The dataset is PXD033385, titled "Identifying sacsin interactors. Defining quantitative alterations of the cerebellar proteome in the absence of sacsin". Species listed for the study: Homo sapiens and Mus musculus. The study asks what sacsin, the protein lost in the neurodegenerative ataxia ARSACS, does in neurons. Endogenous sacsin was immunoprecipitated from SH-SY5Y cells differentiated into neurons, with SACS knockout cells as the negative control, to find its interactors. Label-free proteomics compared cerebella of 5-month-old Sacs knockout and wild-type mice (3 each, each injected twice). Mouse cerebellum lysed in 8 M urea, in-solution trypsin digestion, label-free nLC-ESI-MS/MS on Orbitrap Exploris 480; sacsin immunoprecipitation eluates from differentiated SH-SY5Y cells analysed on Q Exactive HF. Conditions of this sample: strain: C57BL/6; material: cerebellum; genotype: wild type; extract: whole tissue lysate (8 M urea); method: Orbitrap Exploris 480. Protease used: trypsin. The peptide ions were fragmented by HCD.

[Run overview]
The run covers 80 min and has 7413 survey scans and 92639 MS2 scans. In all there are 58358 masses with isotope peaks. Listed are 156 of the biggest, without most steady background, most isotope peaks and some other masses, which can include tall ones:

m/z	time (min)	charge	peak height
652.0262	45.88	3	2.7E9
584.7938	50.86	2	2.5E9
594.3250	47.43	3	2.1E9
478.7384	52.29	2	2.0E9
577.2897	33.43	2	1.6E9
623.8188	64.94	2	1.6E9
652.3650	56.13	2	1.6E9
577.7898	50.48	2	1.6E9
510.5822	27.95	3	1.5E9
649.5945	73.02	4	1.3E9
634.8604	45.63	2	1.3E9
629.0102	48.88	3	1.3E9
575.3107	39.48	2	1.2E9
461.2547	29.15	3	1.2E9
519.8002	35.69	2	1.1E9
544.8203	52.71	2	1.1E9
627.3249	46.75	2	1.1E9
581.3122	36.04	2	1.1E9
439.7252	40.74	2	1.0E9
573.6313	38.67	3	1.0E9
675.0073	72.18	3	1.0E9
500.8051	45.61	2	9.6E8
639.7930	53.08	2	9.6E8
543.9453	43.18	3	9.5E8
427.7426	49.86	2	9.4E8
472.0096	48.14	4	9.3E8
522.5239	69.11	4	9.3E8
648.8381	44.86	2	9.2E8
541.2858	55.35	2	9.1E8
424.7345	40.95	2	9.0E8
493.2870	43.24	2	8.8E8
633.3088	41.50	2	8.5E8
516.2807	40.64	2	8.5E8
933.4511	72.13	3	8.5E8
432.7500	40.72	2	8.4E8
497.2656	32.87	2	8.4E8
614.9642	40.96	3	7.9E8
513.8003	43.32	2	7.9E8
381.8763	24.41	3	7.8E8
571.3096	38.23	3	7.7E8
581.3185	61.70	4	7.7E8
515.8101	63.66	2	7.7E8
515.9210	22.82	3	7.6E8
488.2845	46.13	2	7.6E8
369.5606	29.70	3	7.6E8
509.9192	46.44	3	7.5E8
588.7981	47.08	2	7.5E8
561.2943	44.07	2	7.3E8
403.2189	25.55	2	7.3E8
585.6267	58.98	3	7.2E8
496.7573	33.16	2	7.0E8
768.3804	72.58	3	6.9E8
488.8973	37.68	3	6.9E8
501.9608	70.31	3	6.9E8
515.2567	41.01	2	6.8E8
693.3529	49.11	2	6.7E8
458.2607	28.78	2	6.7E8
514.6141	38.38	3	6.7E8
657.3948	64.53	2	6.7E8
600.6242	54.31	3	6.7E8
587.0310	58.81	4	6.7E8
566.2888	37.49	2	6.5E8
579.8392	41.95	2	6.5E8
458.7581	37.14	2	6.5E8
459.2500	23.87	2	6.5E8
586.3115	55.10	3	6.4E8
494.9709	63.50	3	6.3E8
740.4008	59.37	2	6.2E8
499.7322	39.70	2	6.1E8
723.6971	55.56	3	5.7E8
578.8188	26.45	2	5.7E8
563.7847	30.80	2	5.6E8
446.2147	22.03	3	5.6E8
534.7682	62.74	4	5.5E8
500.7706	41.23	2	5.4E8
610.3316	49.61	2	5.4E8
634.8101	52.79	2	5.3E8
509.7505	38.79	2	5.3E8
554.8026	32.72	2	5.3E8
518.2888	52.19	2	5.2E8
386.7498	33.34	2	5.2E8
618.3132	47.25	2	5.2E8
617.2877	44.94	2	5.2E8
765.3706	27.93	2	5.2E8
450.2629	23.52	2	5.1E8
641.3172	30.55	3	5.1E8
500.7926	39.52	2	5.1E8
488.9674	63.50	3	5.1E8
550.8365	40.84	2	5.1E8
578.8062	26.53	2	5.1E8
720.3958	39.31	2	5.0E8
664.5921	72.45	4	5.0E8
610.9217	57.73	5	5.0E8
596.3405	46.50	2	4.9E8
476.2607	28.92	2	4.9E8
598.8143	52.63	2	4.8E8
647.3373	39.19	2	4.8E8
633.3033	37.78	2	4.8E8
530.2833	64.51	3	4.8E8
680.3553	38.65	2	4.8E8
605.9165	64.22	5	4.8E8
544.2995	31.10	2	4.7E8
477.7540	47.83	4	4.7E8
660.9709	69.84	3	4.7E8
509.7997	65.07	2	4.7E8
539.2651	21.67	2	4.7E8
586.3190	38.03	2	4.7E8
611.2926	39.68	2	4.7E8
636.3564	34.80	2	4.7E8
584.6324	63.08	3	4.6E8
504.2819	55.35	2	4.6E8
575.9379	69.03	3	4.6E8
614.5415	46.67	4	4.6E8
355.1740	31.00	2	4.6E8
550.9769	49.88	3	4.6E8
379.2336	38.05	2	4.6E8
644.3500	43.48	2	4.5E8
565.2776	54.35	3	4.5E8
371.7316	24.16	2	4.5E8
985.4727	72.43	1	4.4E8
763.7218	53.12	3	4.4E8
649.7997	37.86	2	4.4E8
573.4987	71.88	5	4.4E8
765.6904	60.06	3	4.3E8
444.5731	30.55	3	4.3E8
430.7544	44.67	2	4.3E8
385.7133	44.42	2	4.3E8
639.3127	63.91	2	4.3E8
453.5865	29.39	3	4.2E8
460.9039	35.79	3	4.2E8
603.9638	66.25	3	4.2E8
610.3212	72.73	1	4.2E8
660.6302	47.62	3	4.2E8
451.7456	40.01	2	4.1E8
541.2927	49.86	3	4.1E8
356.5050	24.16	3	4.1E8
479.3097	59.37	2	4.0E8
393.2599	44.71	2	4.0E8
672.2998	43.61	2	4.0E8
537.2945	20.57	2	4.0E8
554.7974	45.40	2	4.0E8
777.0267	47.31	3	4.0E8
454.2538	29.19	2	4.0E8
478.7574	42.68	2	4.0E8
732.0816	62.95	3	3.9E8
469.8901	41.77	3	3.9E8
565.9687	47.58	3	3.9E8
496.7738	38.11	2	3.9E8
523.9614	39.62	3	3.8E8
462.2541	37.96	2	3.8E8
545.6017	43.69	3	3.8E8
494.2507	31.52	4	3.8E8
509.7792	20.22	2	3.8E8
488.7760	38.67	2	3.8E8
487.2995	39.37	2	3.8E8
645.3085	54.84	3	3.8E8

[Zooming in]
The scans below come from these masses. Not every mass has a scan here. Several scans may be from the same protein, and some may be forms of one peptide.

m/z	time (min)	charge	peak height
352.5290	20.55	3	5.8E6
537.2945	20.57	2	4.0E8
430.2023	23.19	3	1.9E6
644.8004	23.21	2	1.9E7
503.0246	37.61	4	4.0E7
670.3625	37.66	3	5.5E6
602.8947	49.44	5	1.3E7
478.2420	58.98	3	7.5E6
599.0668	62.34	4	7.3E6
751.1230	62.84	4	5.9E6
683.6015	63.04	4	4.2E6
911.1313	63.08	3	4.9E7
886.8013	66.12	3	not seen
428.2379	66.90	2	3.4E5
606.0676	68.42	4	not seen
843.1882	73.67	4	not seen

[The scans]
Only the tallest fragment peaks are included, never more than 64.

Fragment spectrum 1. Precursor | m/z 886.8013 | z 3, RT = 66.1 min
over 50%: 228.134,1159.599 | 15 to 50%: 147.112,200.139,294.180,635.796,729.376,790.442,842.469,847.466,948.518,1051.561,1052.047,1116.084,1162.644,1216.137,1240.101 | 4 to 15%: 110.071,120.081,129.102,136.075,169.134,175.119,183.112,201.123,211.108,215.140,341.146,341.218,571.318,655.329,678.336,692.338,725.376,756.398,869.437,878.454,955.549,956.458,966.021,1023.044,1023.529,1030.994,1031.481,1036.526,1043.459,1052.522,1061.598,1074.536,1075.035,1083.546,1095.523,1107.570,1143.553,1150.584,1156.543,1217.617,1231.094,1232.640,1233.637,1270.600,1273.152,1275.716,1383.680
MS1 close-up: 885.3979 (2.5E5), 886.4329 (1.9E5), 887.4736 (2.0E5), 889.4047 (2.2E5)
Peak assignments:
imm. F: 120.08
y1-H2O: 129.10
y1: 147.11
internal IS-H2O: 183.11
a2: 200.14
internal IS: 201.12
b2-NH3: 211.11
internal IT: 215.14
b2: 228.13
y2: 294.18
b3: 341.22
b11(2+): 635.80
b12(2+): 692.34
y7: 790.44
y8: 847.47
y9: 948.52
y17(2+): 966.02
y18(2+): 1023.04
y19(2+): 1051.56
y10: 1061.60
y20-NH3(2+): 1107.57
y20(2+): 1116.08
y21-H2O(2+): 1150.58
y21(2+): 1159.60
y11: 1162.64
y22(2+): 1216.14
b11: 1270.60
y23(2+): 1273.15
y12: 1275.72
b12: 1383.68
Best match: INISEGNC[Carbamidomethyl]PERIITLTGPTNAIFK
Est. probability: 98%
Other possibilities: none in contention

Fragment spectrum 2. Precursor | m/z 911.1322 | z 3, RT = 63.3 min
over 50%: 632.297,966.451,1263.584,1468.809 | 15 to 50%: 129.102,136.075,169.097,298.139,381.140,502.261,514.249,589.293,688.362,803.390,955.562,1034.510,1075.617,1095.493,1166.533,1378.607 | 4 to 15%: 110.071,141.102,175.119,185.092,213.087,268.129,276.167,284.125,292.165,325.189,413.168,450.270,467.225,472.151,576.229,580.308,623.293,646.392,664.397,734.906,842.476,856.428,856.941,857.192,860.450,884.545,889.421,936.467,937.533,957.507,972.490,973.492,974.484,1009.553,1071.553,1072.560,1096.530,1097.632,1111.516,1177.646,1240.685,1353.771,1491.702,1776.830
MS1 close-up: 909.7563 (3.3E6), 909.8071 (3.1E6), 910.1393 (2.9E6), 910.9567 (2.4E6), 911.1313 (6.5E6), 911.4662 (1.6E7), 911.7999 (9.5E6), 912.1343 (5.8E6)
Peak assignments:
imm. Y: 136.08
internal PA-CO: 141.10
internal PA: 169.10
y1: 175.12
internal PS: 185.09
internal DP: 213.09
y2: 276.17
internal DPA: 284.13
b2: 292.17
internal PAE: 298.14
internal DPAE: 413.17
internal PAPLA: 450.27
y4: 502.26
internal PSTLD: 514.25
internal PAEYD: 576.23
y5: 589.29
y11-H2O(2+): 623.29
y11(2+): 632.30
y6: 688.36
b14(2+): 734.91
y7: 803.39
b8: 842.48
b9: 955.56
y8: 966.45
y9: 1095.49
y10: 1166.53
b12: 1240.69
y11: 1263.58
b13: 1353.77
y12: 1378.61
b14: 1468.81
y13: 1491.70
y16: 1776.83
Best match: YKPAPLATLPSTLDPAEYDVSPETR
Est. probability: 99%
Other possibilities: none in contention

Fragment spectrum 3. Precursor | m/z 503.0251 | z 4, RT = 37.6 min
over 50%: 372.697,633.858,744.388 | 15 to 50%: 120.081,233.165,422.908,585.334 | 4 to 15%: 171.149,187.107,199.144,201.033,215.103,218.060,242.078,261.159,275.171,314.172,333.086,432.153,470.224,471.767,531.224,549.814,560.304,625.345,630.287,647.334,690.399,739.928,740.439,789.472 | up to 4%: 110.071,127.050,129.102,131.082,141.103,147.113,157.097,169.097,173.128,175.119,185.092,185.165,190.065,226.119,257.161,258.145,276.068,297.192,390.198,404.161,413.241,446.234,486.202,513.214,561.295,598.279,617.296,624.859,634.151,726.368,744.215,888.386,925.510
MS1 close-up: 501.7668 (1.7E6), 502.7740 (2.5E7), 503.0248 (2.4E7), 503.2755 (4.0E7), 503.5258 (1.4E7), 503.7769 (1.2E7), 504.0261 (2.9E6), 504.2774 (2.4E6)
Peak assignments:
internal GV-CO: 129.10
internal PA-CO: 141.10
internal GV: 157.10
internal PA: 169.10
internal VV-CO: 171.15
y1: 175.12
internal DV-CO: 187.11
a2: 190.07
internal VV: 199.14
internal DV: 215.10
b2: 218.06
internal PAG: 226.12
internal DVV: 314.17
b3: 333.09
a4: 404.16
internal DVVV: 413.24
y12(3+): 422.91
b4: 432.15
y8(2+): 471.77
b5-H2O: 513.21
b5: 531.22
y10(2+): 549.81
y11(2+): 585.33
y12-H2O(2+): 624.86
y12-NH3(2+): 625.35
b6: 630.29
y12(2+): 633.86
y13(2+): 690.40
y14(2+): 739.93
y15(2+): 789.47
y8-NH3: 925.51
Best match: GC[Carbamidomethyl]DVVVIPAGVPRKPGMTR
Est. probability: 99%
Other possibilities: none in contention

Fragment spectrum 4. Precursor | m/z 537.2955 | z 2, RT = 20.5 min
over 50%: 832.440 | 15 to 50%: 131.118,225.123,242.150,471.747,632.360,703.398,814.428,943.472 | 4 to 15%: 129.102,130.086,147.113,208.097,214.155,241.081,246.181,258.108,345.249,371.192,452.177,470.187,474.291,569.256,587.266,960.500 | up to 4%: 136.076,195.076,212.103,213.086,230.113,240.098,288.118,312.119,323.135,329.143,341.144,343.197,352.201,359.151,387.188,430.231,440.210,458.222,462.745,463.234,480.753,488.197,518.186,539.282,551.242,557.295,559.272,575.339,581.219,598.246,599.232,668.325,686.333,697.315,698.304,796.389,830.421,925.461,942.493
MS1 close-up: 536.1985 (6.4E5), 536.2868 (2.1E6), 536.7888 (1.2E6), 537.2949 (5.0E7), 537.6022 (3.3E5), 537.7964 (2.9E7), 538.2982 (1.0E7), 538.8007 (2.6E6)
Peak assignments:
y1-H2O: 129.10
y1-NH3: 130.09
y1: 147.11
internal AGT-H2O: 212.10
a2: 214.16
b2-NH3: 225.12
internal AGT: 230.11
internal QE-H2O: 240.10
b2: 242.15
y2: 246.18
internal QE: 258.11
internal GTE: 288.12
internal QEA: 329.14
a3: 343.20
y3: 345.25
y7(2+): 352.20
b3: 371.19
internal GTEV: 387.19
y9-H2O(2+): 471.75
y4: 474.29
y9(2+): 480.75
y5: 575.34
y6: 632.36
y7: 703.40
y8-H2O: 814.43
y8: 832.44
y9-H2O: 942.49
y9-NH3: 943.47
y9: 960.50
Best match: IQEAGTEVVK
Est. probability: 99%
Other possibilities: none in contention

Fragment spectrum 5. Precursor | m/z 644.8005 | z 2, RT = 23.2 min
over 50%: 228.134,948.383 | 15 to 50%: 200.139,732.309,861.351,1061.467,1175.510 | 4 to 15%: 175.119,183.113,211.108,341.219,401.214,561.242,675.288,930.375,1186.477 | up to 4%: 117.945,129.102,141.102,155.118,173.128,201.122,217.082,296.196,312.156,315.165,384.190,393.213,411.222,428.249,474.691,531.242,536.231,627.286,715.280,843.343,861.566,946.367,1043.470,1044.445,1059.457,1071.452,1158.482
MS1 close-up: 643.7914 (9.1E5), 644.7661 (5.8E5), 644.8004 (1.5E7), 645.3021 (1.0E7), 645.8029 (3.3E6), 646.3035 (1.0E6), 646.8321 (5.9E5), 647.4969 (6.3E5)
Relative to scan 1, this peptide measures about 1369.80 Da lighter. Shared peaks include that scan's b2 and b3. Moved by the same mass, divided by the ion's charge: that scan's y21(2+) to 474.69 (y8(2+) here), y22(2+) to 531.24 (y9(2+) here).
Peak assignments:
internal IS-CO: 173.13
y1: 175.12
internal IS-H2O: 183.11
a2: 200.14
internal IS: 201.12
b2-NH3: 211.11
internal SE: 217.08
b2: 228.13
internal NIS: 315.17
b3: 341.22
y3-NH3: 384.19
y3: 401.21
b4-NH3: 411.22
b4: 428.25
y8(2+): 474.69
y9(2+): 531.24
y4: 561.24
y5: 675.29
y6-NH3: 715.28
y6: 732.31
y7-H2O: 843.34
y7: 861.35
y8-H2O: 930.38
y8: 948.38
y9-NH3: 1044.45
y9: 1061.47
y10-NH3: 1158.48
y10: 1175.51
Best match: INISEGNC[Carbamidomethyl]PER
Est. probability: 99%
Other possibilities: none in contention

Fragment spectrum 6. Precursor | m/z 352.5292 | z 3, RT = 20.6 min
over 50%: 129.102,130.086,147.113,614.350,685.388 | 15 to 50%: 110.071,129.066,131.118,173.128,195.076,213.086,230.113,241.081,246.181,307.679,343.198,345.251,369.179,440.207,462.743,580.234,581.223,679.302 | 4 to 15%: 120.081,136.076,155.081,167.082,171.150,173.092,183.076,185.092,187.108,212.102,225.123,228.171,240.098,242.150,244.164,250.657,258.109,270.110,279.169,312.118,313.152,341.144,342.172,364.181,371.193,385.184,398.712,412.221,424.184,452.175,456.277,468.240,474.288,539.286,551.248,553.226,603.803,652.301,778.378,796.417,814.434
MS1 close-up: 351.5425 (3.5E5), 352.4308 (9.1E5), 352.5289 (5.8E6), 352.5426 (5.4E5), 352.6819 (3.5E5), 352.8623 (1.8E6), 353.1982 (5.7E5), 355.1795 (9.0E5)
Compared with scan 4, this peptide measures about 18.01 Da lighter. The peaks in common include that scan's b2, b3, y1, y2, y3 and y4. Shifted by that mass, divided by the ion's charge: that scan's y6 to 614.35, y7 to 685.39, y7(2+) to 343.20, y8 to 814.43.
Peak assignments:
internal AG: 129.07
y1-H2O: 129.10
y1-NH3: 130.09
y1: 147.11
y3(2+): 173.13
internal T[Dehydrated]E-CO: 185.09
internal T[Dehydrated]E-H2O: 195.08
internal AGT[Dehydrated]: 212.10
internal T[Dehydrated]E: 213.09
b2-NH3: 225.12
y2-H2O: 228.17
internal QE-CO: 230.11
internal QE-H2O: 240.10
b2: 242.15
y2: 246.18
internal QE: 258.11
internal GT[Dehydrated]E: 270.11
y5(2+): 279.17
y6(2+): 307.68
internal EAGT[Dehydrated]: 341.14
y7(2+): 343.20
y3: 345.25
internal GT[Dehydrated]EV: 369.18
b3: 371.19
y8-H2O(2+): 398.71
y4-H2O: 456.28
y9-H2O(2+): 462.74
y4: 474.29
y6: 614.35
y7: 685.39
y8-H2O: 796.42
y8: 814.43
Best match: IQEAGT[Dehydrated]EVVK
Est. probability: 85%
Other possibilities: IQEAGTE[Dehydrated]VVK 5%

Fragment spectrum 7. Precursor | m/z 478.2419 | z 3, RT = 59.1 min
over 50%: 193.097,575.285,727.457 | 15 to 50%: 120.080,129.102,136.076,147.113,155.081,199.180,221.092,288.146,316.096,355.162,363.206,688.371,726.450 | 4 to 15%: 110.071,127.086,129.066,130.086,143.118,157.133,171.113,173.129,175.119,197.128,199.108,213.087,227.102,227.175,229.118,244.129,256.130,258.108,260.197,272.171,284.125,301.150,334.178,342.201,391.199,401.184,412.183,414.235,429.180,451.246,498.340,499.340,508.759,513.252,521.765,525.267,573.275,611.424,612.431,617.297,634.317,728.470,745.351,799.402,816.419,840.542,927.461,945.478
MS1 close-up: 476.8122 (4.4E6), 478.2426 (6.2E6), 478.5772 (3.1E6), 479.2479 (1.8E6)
Peak assignments:
internal GP-CO: 127.09
y1-H2O: 129.10
y1-NH3: 130.09
imm. Y: 136.08
internal LG-CO: 143.12
y1: 147.11
internal GP: 155.08
internal LG: 171.11
a2: 193.10
internal PE-CO: 199.11
internal PD: 213.09
b2: 221.09
internal PE: 227.10
internal EQ: 258.11
y2: 260.20
internal GPE: 284.13
y5(2+): 288.15
internal PDC: 316.10
b3: 334.18
internal PEQ: 355.16
y3: 363.21
b4: 391.20
internal GPEQ: 412.18
internal LPDC: 429.18
y9-NH3(2+): 513.25
y9(2+): 521.77
y5: 575.29
b6: 617.30
y6: 688.37
b7: 745.35
y7-NH3: 799.40
y7: 816.42
y8-H2O: 927.46
y8: 945.48
Best match: GYLGPEQLPDCLK
Est. probability: 99%
Other possibilities: none in contention

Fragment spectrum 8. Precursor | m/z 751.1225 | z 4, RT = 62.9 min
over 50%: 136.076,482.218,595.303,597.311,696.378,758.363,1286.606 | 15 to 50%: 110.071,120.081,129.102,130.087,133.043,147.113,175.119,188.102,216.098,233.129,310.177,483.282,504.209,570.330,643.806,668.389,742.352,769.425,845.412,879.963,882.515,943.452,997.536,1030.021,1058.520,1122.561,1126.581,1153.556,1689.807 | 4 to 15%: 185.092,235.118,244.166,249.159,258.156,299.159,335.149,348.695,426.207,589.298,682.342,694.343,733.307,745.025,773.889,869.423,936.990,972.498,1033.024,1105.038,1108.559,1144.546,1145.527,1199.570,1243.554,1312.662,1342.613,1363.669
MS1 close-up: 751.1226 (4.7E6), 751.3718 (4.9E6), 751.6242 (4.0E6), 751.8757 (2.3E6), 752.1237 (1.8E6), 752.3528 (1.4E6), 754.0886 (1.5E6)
Peak assignments:
imm. H: 110.07
imm. F: 120.08
imm. C(cam): 133.04
imm. Y: 136.08
y1: 175.12
b4-H2O(2+): 233.13
internal PH: 235.12
b2: 258.16
b5(2+): 299.16
y2: 335.15
b6(2+): 348.70
y3: 482.22
internal PYQD: 504.21
y4: 595.30
b5: 597.31
b6: 696.38
y5: 758.36
b13(2+): 773.89
y14(2+): 845.41
b15(2+): 879.96
b16(2+): 936.99
y7: 943.45
b17(2+): 972.50
b18(2+): 1030.02
b19(2+): 1058.52
y18(2+): 1105.04
b20(2+): 1122.56
y19-H2O(2+): 1144.55
y19(2+): 1153.56
b10: 1199.57
y10: 1243.55
b11: 1312.66
y11: 1342.61
y23-H2O(2+): 1363.67
y14: 1689.81
Best match: RTPQNVPYQDLPHLVNADGQYLFC[Carbamidomethyl]R
Est. probability: 99%
Other possibilities: none in contention

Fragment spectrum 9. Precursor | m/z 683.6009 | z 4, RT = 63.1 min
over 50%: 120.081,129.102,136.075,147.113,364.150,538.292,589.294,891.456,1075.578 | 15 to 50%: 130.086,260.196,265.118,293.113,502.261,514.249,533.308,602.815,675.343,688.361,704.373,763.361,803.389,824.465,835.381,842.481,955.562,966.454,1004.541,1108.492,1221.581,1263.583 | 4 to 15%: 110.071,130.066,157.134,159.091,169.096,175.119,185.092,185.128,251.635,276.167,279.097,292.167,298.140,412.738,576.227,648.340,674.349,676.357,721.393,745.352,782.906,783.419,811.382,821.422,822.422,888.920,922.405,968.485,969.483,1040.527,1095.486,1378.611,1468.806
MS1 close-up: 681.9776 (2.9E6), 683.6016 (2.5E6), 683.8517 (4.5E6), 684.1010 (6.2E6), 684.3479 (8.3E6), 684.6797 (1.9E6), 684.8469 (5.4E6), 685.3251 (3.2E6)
Same neutral mass as scan 2, at another charge and at about the same time. Shared peaks include scan 2's y4, y5, y6, y7, y8, y9, y11 and y12.
Peak assignments:
imm. Y: 136.08
y1: 175.12
y4(2+): 251.64
y2: 276.17
b2: 292.17
internal PAE: 298.14
internal AEY: 364.15
b8-H2O(2+): 412.74
y4: 502.26
internal PSTLD: 514.25
internal PAEYD: 576.23
y5: 589.29
y6: 688.36
y7: 803.39
b8-H2O: 824.47
b8: 842.48
y16(2+): 888.92
b9: 955.56
y8: 966.45
y9: 1095.49
y11: 1263.58
y12: 1378.61
b14: 1468.81
Best match: YKPAPLATLPSTLDPAEYDVSPETR
Est. probability: 99%
Other possibilities: none in contention

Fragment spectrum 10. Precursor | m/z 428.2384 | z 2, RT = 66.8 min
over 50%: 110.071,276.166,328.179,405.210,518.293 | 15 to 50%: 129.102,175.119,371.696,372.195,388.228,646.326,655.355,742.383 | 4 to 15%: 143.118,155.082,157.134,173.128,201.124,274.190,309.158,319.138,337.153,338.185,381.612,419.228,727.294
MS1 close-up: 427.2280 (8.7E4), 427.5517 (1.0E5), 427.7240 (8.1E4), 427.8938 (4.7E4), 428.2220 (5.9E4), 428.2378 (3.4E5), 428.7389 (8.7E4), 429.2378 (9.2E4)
Peak assignments:
imm. H: 110.07
a2: 173.13
y1: 175.12
b2: 201.12
y2: 276.17
y5(2+): 328.18
b3: 338.19
y6(2+): 371.70
y3: 405.21
prec-H2O(2+): 419.23
y4: 518.29
y5: 655.36
y6: 742.38
Best match: LSHIETR
Est. probability: 99%
Other possibilities: none in contention

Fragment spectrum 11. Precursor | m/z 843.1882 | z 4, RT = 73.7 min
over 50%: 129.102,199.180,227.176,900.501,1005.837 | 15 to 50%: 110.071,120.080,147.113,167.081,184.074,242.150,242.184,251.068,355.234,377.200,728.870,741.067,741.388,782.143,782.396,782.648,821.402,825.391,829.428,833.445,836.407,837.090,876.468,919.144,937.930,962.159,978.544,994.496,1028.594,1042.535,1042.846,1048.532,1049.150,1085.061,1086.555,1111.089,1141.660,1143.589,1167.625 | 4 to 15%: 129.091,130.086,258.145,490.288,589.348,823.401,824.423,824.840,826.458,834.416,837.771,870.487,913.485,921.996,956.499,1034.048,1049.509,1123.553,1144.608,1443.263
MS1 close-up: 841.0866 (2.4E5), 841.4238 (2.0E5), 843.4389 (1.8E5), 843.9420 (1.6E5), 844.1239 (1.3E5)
Peak assignments:
imm. H: 110.07
y1-H2O: 129.10
y1-NH3: 130.09
y1: 147.11
a2: 199.18
b2: 227.18
internal LQ: 242.15
internal LK: 242.18
y2-H2O: 258.15
b3: 355.23
y3: 377.20
y4: 490.29
y5: 589.35
y19(3+): 741.07
y15(2+): 870.49
y8: 900.50
y16-NH3(2+): 913.49
y23(3+): 919.14
y16(2+): 922.00
b15(2+): 937.93
y24(3+): 962.16
y17(2+): 978.54
y25(3+): 1005.84
y9: 1028.59
y18-NH3(2+): 1034.05
y26(3+): 1048.53
y19(2+): 1111.09
y20(2+): 1167.63
Best match: ILQMEEEYIHQLCEDIIQLKPDVVITEK
Est. probability: 99%
Other possibilities: none in contention

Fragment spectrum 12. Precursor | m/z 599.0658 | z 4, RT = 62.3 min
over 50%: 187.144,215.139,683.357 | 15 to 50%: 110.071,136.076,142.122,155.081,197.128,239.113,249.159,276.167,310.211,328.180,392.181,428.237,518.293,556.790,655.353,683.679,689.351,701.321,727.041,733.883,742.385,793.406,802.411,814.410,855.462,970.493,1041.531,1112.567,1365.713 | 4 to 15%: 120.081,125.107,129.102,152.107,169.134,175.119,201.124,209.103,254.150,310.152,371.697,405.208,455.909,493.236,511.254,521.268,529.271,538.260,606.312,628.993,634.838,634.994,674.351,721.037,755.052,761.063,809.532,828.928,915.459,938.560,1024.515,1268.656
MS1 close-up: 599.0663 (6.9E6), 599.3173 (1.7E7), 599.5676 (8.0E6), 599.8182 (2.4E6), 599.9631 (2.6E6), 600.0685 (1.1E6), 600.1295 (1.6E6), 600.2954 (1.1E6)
Against scan 10, this peptide measures about 1537.77 Da heavier. Recurring here: that scan's y1, y2, y3, y4, y5, y5(2+), y6 and y6(2+).
Peak assignments:
imm. H: 110.07
imm. Y: 136.08
internal PG: 155.08
y1: 175.12
a2: 187.14
b2-H2O: 197.13
internal LS: 201.12
internal AH: 209.10
b2: 215.14
internal HT: 239.11
internal PGV: 254.15
y2: 276.17
internal AHT: 310.15
b3-H2O: 310.21
y5(2+): 328.18
y6(2+): 371.70
internal LYD: 392.18
y3: 405.21
y7(2+): 428.24
y13(3+): 455.91
internal PGVAAD: 511.25
y4: 518.29
y9(2+): 521.27
y10(2+): 556.79
b5: 606.31
y12(2+): 634.84
y18(3+): 634.99
y5: 655.35
y13-H2O(2+): 674.35
y13(2+): 683.36
y19(3+): 689.35
y20(3+): 727.04
y14(2+): 733.88
y6: 742.39
y15-H2O(2+): 793.41
y15(2+): 802.41
y16-H2O(2+): 828.93
y7: 855.46
y8: 970.49
y9-NH3: 1024.52
y9: 1041.53
y10: 1112.57
y12: 1268.66
y13: 1365.71
Best match: LTLYDIAHTPGVAADLSHIETR
Est. probability: 99%
Other possibilities: none in contention

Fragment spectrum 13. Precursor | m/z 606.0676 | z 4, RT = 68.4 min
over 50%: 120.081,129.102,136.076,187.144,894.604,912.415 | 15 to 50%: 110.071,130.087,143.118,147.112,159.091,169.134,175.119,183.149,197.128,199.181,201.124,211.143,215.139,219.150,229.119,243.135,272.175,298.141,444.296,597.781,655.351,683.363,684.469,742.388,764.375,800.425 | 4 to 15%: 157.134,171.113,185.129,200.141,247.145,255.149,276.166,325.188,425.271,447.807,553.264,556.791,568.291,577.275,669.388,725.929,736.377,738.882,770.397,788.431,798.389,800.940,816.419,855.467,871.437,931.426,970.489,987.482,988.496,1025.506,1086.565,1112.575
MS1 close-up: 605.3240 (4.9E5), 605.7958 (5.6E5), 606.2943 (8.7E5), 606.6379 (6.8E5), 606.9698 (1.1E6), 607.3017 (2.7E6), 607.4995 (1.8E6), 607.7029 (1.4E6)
Relative to scan 12, this peptide measures about 28.01 Da heavier. Shared peaks include that scan's y2, y5, y6, y7, y8, y10, y10(2+) and y13(2+). Moved by the same mass, divided by the ion's charge: scan 12's y15(2+) to 816.42, y20(3+) to 736.38.
Peak assignments:
imm. H: 110.07
imm. Y: 136.08
y1: 175.12
a2: 187.14
b2-H2O: 197.13
b2: 215.14
y2: 276.17
internal PGVA: 325.19
y10(2+): 556.79
y16(3+): 568.29
y5: 655.35
y13(2+): 683.36
y20(3+): 736.38
y14-H2O(2+): 738.88
y6: 742.39
y15(2+): 816.42
y7: 855.47
y8: 970.49
y10: 1112.58
Best match: LTLYDIAHT[Formyl]PGVAADLSHIETR
Est. probability: 80%
Other possibilities: none of these 20%

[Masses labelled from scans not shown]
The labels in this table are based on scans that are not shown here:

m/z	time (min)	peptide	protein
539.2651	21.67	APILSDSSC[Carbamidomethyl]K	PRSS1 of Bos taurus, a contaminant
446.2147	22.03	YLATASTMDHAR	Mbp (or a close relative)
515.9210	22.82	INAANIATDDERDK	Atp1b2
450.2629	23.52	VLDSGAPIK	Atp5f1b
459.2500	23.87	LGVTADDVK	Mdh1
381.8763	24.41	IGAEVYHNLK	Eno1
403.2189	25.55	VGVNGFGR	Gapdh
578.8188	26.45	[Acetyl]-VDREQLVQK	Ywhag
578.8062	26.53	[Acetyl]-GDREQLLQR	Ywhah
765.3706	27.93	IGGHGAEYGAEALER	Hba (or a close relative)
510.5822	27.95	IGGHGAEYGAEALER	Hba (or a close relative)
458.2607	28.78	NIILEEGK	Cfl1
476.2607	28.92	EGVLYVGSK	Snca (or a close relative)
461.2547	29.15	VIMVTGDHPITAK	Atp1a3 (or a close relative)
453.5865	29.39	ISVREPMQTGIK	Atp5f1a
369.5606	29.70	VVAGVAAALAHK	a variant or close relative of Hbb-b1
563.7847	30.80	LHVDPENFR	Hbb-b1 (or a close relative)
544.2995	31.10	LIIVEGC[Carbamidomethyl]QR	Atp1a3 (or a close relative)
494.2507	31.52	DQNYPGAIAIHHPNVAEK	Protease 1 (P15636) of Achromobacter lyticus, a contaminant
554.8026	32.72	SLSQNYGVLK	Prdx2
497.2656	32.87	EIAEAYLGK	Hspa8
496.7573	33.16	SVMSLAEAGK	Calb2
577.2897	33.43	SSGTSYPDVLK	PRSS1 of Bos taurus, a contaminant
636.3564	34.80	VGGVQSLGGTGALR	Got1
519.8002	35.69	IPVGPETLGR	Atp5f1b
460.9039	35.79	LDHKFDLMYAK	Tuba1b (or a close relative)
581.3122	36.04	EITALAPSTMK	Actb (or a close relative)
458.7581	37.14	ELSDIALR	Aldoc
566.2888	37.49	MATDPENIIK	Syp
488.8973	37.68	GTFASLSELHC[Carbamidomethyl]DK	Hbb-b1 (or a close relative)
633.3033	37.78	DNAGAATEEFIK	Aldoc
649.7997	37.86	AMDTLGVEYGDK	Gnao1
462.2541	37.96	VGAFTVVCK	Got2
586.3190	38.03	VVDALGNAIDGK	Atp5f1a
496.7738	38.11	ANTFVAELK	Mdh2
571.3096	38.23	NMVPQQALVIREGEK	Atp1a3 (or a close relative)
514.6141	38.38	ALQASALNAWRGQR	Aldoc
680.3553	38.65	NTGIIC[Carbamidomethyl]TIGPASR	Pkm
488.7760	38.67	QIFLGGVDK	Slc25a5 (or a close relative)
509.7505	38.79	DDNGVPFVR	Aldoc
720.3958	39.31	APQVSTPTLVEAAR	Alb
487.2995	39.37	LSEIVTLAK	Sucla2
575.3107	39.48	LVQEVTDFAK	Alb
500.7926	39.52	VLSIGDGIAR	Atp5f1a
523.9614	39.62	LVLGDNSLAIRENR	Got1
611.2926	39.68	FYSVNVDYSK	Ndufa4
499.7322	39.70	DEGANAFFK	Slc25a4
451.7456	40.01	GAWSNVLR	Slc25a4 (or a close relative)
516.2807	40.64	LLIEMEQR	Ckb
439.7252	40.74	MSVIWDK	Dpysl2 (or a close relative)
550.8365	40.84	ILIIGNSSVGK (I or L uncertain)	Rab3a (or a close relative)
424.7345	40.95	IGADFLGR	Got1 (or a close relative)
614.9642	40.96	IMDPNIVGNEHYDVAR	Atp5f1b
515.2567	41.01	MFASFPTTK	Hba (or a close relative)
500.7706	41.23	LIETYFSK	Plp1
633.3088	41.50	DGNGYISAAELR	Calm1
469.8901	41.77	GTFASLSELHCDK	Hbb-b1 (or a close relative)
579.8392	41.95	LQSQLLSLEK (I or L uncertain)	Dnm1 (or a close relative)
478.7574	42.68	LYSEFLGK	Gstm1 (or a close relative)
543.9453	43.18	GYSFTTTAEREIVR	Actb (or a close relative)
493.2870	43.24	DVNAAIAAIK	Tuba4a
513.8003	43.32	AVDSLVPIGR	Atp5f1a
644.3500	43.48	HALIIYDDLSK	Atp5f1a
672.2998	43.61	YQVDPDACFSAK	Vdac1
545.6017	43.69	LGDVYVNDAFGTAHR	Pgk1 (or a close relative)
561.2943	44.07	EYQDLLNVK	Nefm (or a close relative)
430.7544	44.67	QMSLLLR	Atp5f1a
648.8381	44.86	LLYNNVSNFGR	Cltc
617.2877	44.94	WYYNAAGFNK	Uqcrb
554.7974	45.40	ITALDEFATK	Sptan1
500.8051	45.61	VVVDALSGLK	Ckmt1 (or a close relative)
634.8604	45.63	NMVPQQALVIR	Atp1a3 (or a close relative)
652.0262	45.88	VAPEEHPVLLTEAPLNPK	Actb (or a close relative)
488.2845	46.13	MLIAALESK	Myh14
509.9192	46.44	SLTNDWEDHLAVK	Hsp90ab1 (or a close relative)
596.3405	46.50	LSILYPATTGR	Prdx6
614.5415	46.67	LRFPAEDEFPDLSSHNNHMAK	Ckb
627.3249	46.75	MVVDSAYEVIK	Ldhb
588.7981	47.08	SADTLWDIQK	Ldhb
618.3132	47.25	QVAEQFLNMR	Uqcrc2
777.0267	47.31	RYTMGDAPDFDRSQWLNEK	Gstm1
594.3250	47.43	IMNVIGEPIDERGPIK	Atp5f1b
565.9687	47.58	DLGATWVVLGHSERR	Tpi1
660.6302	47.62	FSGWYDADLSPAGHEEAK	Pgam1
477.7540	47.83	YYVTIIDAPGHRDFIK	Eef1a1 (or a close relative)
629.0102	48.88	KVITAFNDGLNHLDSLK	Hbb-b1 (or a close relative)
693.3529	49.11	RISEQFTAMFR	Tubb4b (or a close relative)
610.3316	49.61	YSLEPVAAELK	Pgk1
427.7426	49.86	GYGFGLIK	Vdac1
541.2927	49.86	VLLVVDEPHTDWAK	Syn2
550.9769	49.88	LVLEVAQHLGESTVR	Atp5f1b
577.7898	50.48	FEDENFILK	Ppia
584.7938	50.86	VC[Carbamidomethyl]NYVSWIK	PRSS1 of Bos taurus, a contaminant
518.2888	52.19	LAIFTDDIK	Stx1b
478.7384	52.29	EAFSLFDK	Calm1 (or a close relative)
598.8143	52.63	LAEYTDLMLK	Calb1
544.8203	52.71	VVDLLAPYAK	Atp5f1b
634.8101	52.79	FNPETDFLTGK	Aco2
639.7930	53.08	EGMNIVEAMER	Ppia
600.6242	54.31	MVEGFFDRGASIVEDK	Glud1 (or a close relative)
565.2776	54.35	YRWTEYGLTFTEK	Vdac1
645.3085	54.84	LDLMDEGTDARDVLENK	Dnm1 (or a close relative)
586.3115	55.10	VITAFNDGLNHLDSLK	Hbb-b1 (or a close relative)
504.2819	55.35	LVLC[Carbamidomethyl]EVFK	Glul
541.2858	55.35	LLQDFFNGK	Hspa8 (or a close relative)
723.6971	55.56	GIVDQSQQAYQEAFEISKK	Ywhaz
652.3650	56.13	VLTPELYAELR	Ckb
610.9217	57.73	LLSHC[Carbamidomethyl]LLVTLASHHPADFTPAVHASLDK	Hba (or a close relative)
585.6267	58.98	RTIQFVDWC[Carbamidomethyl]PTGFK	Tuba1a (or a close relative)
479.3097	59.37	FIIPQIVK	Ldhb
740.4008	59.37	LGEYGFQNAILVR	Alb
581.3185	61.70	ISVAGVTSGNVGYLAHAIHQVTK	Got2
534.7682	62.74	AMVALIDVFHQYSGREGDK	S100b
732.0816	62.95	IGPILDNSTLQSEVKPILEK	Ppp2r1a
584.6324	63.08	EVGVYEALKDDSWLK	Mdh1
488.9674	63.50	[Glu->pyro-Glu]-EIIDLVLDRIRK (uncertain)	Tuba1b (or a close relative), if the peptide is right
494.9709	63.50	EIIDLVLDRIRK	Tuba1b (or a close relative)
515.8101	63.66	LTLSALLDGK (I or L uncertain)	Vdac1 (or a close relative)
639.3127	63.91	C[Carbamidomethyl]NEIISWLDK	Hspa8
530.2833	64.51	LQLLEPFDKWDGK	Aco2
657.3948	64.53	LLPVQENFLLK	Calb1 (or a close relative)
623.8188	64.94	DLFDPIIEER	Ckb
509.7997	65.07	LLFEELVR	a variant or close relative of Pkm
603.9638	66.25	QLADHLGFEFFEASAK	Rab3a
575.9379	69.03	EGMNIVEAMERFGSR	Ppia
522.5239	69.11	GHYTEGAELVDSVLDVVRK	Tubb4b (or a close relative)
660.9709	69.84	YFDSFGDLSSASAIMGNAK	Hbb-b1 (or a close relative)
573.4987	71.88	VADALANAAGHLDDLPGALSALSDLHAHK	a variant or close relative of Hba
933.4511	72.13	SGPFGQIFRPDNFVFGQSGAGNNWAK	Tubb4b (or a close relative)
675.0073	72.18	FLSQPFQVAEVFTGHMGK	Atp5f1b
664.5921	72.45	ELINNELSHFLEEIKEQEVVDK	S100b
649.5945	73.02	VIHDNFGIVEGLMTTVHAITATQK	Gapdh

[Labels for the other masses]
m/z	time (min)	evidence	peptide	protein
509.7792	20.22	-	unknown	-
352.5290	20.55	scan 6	IQEAGT[Dehydrated]EVVK (site uncertain)	Mdh2
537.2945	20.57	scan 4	IQEAGTEVVK	Mdh2
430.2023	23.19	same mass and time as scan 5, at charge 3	INISEGNC[Carbamidomethyl]PER	Pcbp1 (or a close relative)
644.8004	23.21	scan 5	INISEGNC[Carbamidomethyl]PER	Pcbp1 (or a close relative)
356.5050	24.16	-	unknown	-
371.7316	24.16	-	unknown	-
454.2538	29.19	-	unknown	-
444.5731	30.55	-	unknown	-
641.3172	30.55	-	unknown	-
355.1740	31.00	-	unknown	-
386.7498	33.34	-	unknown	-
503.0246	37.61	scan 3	GC[Carbamidomethyl]DVVVIPAGVPRKPGMTR	Mdh2
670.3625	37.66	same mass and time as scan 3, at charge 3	GC[Carbamidomethyl]DVVVIPAGVPRKPGMTR	Mdh2
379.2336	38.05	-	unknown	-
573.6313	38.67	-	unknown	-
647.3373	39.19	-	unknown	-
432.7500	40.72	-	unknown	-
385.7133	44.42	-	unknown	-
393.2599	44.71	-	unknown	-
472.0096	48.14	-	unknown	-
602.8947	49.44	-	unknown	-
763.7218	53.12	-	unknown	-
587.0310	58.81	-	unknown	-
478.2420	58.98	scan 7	GYLGPEQLPDCLK	Mdh2
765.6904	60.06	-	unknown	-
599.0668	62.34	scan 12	LTLYDIAHTPGVAADLSHIETR	Mdh2
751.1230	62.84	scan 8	RTPQNVPYQDLPHLVNADGQYLFC[Carbamidomethyl]R	Mgll
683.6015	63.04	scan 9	YKPAPLATLPSTLDPAEYDVSPETR	Ndufb4
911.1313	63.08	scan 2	YKPAPLATLPSTLDPAEYDVSPETR	Ndufb4
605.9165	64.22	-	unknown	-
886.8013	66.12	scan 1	INISEGNC[Carbamidomethyl]PERIITLTGPTNAIFK	Pcbp1
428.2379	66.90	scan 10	LSHIETR	Mdh2
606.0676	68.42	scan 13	LTLYDIAHT[Formyl]PGVAADLSHIETR (uncertain)	Mdh2, if the peptide is right
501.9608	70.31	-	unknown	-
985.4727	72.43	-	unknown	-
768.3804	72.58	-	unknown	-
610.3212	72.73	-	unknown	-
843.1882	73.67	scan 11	ILQMEEEYIHQLCEDIIQLKPDVVITEK	Cct3

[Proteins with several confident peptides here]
- Scans 1 and 5: 2 peptides of Poly(rC)-binding protein 1 (Pcbp1, P60335). These scans cover residues 47-70 of its 356 residues. 1 of the peptides could also come from a close relative.
- Scans 3, 4, 6, 7, 10 and 12: 5 peptides of Malate dehydrogenase, mitochondrial (Mdh2, P08249). These scans cover residues 53-74, 79-110 and 230-239 of its 338 residues. Scan 13 may belong here too.